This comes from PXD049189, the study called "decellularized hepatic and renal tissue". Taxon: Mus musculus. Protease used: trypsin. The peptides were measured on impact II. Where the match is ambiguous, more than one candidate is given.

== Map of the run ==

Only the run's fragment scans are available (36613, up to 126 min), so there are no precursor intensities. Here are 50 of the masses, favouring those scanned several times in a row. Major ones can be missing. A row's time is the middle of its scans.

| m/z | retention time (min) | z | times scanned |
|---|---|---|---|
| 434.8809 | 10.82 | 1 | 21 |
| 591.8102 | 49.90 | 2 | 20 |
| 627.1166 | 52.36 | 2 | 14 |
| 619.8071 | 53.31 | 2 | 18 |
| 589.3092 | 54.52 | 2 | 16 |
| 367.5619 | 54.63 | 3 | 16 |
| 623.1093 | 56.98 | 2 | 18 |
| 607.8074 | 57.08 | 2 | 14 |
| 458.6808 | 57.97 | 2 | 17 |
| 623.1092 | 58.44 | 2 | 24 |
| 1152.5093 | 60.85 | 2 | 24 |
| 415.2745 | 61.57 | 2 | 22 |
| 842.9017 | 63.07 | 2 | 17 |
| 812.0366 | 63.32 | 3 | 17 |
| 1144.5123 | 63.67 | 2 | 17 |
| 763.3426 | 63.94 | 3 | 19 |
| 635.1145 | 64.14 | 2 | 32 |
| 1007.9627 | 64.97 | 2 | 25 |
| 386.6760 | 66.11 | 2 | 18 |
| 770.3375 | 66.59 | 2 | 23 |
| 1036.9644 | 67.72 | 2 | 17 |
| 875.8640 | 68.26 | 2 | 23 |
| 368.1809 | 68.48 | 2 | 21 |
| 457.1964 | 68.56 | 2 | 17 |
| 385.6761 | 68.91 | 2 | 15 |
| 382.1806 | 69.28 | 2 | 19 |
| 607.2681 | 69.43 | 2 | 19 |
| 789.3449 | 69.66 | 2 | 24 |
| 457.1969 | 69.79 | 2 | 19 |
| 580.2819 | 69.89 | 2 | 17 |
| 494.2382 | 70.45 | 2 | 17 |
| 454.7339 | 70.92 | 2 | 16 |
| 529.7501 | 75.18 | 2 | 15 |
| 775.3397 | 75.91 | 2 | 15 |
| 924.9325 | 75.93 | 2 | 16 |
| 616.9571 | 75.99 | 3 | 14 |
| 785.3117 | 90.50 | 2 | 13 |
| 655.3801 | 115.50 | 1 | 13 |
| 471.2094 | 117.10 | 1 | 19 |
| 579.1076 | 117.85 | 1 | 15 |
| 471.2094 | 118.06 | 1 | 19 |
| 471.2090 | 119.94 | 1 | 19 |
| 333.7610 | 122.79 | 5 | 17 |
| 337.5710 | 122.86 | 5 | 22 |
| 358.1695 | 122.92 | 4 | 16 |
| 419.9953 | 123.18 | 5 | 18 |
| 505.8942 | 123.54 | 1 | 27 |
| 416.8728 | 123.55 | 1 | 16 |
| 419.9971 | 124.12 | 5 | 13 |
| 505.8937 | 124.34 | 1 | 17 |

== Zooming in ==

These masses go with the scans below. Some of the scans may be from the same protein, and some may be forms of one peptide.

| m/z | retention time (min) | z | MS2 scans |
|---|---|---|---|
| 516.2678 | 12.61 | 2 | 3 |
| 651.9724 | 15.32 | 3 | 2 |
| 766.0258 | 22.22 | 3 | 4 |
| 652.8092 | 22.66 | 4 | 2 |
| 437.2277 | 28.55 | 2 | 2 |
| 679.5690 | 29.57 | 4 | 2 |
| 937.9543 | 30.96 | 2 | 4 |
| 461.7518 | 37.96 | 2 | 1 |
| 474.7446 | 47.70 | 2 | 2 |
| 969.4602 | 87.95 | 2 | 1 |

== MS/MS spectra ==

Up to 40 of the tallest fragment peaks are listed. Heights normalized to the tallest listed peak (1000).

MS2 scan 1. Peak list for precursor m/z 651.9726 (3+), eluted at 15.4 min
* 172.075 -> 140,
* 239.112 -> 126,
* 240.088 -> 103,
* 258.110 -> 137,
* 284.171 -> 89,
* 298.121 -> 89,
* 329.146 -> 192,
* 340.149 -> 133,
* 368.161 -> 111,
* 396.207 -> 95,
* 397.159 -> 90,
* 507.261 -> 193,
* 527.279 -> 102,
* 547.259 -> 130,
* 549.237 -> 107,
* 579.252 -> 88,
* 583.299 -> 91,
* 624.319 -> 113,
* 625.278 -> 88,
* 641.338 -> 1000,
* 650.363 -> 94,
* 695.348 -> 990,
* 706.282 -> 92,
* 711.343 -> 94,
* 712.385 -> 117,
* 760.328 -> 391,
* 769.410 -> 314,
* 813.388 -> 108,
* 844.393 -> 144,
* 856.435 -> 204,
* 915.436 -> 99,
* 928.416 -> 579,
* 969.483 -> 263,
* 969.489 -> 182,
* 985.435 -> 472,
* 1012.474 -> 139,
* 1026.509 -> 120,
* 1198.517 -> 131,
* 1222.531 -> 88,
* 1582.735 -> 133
Assignments: 641.338 y7, 712.385 y8 +A, 769.410 y9 +G, 856.435 y10 +S, 969.483 y11 +P(ox), 1026.509 y12 +G, 760.328 b8, 928.416 b10 +PA, 985.435 b11 +G, 624.319 y7-NH3, 695.348 y8-NH3, 258.110 internal GP(ox)S, 329.146 internal AGP(ox)S
Sequence: SGDRGETGPAGP(ox)SGAP(ox)GPAGAR [very low]
Protein: Collagen alpha-1(III) chain (Col3a1, P08121), if the peptide is right

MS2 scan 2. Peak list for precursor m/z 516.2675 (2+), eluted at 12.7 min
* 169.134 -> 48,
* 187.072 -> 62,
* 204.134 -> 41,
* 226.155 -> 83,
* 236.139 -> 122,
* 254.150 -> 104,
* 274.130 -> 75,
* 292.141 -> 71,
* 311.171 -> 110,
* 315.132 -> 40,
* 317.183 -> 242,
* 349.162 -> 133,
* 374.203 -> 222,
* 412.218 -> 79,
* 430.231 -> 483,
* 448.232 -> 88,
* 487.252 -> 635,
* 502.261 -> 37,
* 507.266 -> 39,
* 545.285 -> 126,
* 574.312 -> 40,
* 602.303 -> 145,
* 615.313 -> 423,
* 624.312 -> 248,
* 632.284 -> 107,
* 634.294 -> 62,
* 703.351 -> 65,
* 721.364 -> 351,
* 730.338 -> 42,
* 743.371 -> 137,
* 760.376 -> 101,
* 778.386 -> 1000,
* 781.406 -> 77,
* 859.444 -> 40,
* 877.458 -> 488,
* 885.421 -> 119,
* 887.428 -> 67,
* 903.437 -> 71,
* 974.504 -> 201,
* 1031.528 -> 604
Assignments: 204.134 y2 +GK, 317.183 y3 +P(ox), 430.231 y4 +P(ox), 487.252 y5 +G, 624.312 y6 +H, 721.364 y7 +P, 778.386 y8 +G, 877.458 y9 +V, 974.504 y10 +P, 254.150 b3 +GPV, 311.171 b4 +G, 545.285 b6 +PH, 602.303 b7 +G, 885.421 b10 +P(ox)P(ox)G, 412.218 y4-H2O, 236.139 b3-H2O, 226.155 a3, 574.312 a7, 507.266 precursor-H2O²⁺, 1031.528 precursor, 292.141 internal GPH, 349.162 internal GPHG
Sequence: GPVGPHGP(ox)P(ox)GK [high]
Protein: Collagen alpha-1(III) chain (Col3a1, P08121)

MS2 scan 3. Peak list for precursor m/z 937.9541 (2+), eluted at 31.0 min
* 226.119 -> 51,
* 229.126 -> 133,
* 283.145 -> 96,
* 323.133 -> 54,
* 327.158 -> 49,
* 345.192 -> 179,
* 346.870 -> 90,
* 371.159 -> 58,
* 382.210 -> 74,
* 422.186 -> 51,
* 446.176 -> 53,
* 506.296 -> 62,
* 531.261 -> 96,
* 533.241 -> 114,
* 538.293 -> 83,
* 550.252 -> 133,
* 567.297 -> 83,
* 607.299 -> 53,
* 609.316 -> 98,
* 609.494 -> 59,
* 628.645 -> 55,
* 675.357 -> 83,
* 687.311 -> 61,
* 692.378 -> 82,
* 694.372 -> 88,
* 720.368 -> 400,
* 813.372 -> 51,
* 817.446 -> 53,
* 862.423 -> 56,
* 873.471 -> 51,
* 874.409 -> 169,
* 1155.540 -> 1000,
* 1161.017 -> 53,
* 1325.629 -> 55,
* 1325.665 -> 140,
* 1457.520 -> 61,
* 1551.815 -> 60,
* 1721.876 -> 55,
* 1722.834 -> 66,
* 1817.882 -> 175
Assignments: 345.192 y3 +P(ox)GR, 531.261 y5 +GE, 1155.540 y12, 1325.629 y14 +GL, 1817.882 y19, 550.252 b6, 720.368 b8 +GL, 533.241 b6-NH3, 692.378 a8, 226.119 internal PQ, 371.159 internal AGEP(ox)
Sequence: GPP(ox)GPQGLP(ox)GQPGTAGEP(ox)GR [very low] / GPP(ox)GPQGLPGQP(ox)GTAGEP(ox)GR [very low]
Same sequence; the site is what is uncertain.
Protein: Collagen alpha-1(III) chain (Col3a1, P08121), if the peptide is right

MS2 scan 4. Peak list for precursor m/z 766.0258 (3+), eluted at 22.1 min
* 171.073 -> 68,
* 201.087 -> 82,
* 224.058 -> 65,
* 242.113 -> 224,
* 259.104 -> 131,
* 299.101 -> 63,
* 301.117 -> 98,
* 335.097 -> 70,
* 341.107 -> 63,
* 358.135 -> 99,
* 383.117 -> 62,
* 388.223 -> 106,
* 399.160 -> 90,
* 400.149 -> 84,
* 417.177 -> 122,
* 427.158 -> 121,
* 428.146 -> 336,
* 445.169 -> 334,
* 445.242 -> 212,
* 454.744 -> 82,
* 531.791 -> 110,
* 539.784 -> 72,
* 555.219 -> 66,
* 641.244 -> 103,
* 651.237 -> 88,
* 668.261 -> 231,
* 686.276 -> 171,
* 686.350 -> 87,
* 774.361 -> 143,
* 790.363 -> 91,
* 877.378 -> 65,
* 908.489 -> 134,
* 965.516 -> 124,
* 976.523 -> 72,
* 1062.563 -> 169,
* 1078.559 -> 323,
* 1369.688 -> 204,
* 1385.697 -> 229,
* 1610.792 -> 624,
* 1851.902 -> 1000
Assignments: 388.223 y4, 445.242 y5 +G, 908.489 y10, 454.744 y10²⁺, 965.516 y11 +G, 1078.559 y12 +P(ox), 539.784 y12²⁺, 1369.688 y15 +PGH, 1610.792 y18 +P(ox)GA, 1851.902 y21 +P(ox)GA, 301.117 b3 +GEN, 358.135 b4 +G, 445.169 b5 +S, 686.276 b8 +P(ox)GA, 341.107 b4-NH3, 427.158 b5-H2O, 428.146 b5-NH3, 668.261 b8-H2O, 417.177 a5, 201.087 internal SP(ox), 242.113 internal P(ox)GA, 259.104 internal NGS
Sequence: GENGSP(ox)GAP(ox)GAPGHP(ox)GPP(ox)GPVGPSGK [very low] / GENGSP(ox)GAPGAP(ox)GHP(ox)GPP(ox)GPVGPSGK [very low] / GENGSP(ox)GAP(ox)GAP(ox)GHPGPP(ox)GPVGPSGK [very low]
Same sequence; the site is what is uncertain.
Protein: Collagen alpha-1(III) chain (Col3a1, P08121), if the peptide is right

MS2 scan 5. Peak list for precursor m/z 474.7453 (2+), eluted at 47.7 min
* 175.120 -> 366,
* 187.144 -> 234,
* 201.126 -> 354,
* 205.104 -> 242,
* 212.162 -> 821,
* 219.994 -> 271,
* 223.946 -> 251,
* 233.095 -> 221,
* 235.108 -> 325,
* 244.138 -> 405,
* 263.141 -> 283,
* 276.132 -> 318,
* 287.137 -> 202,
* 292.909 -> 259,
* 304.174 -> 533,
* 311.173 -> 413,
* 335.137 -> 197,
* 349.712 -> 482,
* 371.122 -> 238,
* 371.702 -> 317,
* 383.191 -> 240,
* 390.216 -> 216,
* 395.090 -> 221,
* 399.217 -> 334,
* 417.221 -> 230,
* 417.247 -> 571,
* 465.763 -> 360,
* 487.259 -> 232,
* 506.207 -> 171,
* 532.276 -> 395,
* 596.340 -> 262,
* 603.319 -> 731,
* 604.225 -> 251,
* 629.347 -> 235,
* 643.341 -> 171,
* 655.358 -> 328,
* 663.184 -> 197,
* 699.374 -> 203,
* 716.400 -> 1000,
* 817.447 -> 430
Assignments: 175.120 y1 +R, 417.247 y3 +IE, 532.276 y4 +D, 603.319 y5 +A, 716.400 y6 +L, 817.447 y7 +T, 233.095 b2 +MT, 417.221 b4 +LA, 287.137 y2-NH3, 699.374 y6-NH3, 205.104 a2
Sequence: MTLADIER [very high]
Protein: Electrogenic aspartate/glutamate antiporter SLC25A13, mitochondrial (Slc25a13, Q9QXX4)

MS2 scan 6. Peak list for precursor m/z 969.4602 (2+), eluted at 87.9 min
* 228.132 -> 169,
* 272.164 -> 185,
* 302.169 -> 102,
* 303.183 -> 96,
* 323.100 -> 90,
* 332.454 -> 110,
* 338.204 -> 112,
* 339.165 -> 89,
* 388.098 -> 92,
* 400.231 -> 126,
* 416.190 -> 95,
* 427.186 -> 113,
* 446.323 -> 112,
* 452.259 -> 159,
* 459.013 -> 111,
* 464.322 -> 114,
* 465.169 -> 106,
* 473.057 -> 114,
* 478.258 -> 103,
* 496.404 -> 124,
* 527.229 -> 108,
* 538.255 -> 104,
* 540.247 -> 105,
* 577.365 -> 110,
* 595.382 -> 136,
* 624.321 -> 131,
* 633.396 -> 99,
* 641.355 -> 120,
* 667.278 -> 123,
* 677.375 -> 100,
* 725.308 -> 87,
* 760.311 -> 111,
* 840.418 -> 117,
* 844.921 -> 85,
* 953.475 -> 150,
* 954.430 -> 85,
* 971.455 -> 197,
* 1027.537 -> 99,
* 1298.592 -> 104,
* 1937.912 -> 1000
Assignments: 303.183 y3 +GAR, 953.475 y11, 416.190 b4, 760.311 b8, 624.321 y7-NH3, 725.308 b17-H2O²⁺, 1937.912 precursor
Sequence: SGDRGETGPAGPSGAP(ox)GPAGAR [very low] / SGDRGETGPAGP(ox)SGAPGPAGAR [very low]
Same sequence; the site is what is uncertain.
Protein: Collagen alpha-1(III) chain (Col3a1, P08121), if the peptide is right

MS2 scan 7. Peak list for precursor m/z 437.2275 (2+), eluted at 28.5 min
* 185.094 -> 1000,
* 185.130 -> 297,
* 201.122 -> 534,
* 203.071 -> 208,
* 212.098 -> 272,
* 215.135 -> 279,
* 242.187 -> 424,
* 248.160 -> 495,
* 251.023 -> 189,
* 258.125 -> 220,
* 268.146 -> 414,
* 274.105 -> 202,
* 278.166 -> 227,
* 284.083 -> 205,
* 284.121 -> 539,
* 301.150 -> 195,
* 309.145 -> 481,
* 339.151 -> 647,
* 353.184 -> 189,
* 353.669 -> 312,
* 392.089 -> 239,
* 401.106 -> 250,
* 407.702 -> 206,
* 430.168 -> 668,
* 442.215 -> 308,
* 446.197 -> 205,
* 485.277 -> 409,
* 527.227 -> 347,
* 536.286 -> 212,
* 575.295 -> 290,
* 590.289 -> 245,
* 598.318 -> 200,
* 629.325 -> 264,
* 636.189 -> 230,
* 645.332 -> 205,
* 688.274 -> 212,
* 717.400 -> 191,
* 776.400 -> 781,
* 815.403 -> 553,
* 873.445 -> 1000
Assignments: 248.160 y2 +TK, 776.400 y7, 284.121 b3 +PDA, 527.227 b5 +WG, 185.094 a2, 873.445 precursor
Sequence: PDAWGVTK [high]
Protein: Betaine--homocysteine S-methyltransferase 1 (Bhmt, O35490)

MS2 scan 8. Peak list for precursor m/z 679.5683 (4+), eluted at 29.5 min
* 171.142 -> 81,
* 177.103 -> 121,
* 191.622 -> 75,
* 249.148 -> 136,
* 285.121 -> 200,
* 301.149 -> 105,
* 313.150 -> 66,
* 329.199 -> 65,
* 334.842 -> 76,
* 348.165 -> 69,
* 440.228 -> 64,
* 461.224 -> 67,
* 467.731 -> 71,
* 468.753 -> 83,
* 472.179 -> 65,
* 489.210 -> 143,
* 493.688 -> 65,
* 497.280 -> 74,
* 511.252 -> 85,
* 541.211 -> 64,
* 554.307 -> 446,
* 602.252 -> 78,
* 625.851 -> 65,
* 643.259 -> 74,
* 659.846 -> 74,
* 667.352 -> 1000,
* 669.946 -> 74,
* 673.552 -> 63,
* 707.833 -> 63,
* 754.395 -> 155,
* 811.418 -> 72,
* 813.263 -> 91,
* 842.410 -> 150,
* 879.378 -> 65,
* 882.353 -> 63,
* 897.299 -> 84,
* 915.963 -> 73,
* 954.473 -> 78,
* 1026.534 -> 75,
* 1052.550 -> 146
Assignments: 329.199 y3 +GPR, 497.280 y5 +PA, 249.148 y5²⁺, 554.307 y6 +G, 667.352 y7 +P(ox), 754.395 y8 +S, 811.418 y9 +G, 1052.550 y12 +GAI, 915.963 y21²⁺, 489.210 b5, 602.252 b6 +P(ox), 472.179 b5-NH3, 177.103 a2, 285.121 internal P(ox)GN, 313.150 internal P(ox)GAA
Sequence: GFP(ox)GNP(ox)GP(ox)P(ox)GSP(ox)GAAGHQGAIGSP(ox)GPAGPR [very low]
Protein: Collagen alpha-1(III) chain (Col3a1, P08121), if the peptide is right

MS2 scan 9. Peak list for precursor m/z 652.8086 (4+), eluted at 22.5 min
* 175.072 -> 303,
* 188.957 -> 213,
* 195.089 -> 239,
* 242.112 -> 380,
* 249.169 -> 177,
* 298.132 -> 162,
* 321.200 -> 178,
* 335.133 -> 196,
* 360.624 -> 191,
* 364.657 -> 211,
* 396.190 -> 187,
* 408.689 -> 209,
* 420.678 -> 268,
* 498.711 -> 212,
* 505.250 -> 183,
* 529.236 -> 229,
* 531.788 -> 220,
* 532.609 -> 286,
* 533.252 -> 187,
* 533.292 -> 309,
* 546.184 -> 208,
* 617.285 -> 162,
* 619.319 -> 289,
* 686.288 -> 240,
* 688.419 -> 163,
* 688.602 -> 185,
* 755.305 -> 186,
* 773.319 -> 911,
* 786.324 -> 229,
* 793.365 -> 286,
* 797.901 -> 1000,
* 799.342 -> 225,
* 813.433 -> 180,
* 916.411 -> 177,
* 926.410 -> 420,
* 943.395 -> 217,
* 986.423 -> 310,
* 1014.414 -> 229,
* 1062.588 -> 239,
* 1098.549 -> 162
Assignments: 531.788 y12²⁺, 797.901 y18²⁺, 686.288 b7, 773.319 b8 +S, 943.395 b10 +P(ox)G, 1014.414 b11 +A, 335.133 b7-NH3²⁺, 755.305 b8-H2O, 498.711 b11-H2O²⁺, 242.112 internal P(ox)GA, 396.190 internal P(ox)GAPG, 533.252 internal PGAP(ox)GH
Sequence: GDRGENGSP(ox)GAPGAP(ox)GHPGPP(ox)GPVGPSGK [very low] / GDRGENGSP(ox)GAPGAP(ox)GHP(ox)GPPGPVGPSGK [very low] / GDRGENGSP(ox)GAP(ox)GAPGHPGPP(ox)GPVGPSGK [very low] / GDRGENGSP(ox)GAP(ox)GAPGHP(ox)GPPGPVGPSGK [very low]
Same sequence; the site is what is uncertain.
Protein: Collagen alpha-1(III) chain (Col3a1, P08121), if the peptide is right

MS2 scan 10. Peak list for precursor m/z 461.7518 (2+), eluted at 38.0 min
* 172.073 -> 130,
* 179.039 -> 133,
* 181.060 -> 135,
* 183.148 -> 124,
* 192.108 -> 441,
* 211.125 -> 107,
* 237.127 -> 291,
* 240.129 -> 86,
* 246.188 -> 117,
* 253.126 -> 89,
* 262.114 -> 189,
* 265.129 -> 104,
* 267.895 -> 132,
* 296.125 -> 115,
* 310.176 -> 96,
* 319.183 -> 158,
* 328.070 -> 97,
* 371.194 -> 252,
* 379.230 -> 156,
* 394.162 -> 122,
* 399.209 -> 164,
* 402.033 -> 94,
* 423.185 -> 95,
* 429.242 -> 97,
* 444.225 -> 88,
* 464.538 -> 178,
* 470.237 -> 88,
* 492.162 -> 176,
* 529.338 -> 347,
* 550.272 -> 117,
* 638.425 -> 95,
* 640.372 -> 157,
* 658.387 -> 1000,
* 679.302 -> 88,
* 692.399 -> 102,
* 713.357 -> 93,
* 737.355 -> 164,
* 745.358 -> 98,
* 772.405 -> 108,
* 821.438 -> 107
Assignments: 529.338 y4, 658.387 y5 +E, 821.438 y6 +Y, 394.162 b3 +TYE, 640.372 y5-H2O, 237.127 a2
Sequence: TYELLQR [moderate]
Protein: Electrogenic aspartate/glutamate antiporter SLC25A13, mitochondrial (Slc25a13, Q9QXX4) (or a close relative), if the peptide is right

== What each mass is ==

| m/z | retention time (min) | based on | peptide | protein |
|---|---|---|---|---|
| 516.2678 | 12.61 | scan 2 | GPVGPHGP(ox)P(ox)GK | Col3a1 |
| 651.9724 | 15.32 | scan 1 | SGDRGETGPAGP(ox)SGAP(ox)GPAGAR (only a guess) | Col3a1, if the peptide is right |
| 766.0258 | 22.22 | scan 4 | GENGSP(ox)GAP(ox)GAPGHP(ox)GPP(ox)GPVGPSGK (only a guess) | Col3a1, if the peptide is right |
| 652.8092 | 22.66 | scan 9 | GDRGENGSP(ox)GAPGAP(ox)GHPGPP(ox)GPVGPSGK (only a guess) | Col3a1, if the peptide is right |
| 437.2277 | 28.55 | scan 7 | PDAWGVTK | Bhmt |
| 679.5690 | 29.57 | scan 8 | GFP(ox)GNP(ox)GP(ox)P(ox)GSP(ox)GAAGHQGAIGSP(ox)GPAGPR (only a guess) | Col3a1, if the peptide is right |
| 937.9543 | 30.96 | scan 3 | GPP(ox)GPQGLP(ox)GQPGTAGEP(ox)GR (only a guess) | Col3a1, if the peptide is right |
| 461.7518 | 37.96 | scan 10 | TYELLQR (uncertain) | Slc25a13 (or a close relative), if the peptide is right |
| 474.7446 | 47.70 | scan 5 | MTLADIER | Slc25a13 |
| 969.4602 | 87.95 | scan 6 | SGDRGETGPAGPSGAP(ox)GPAGAR (only a guess) | Col3a1, if the peptide is right |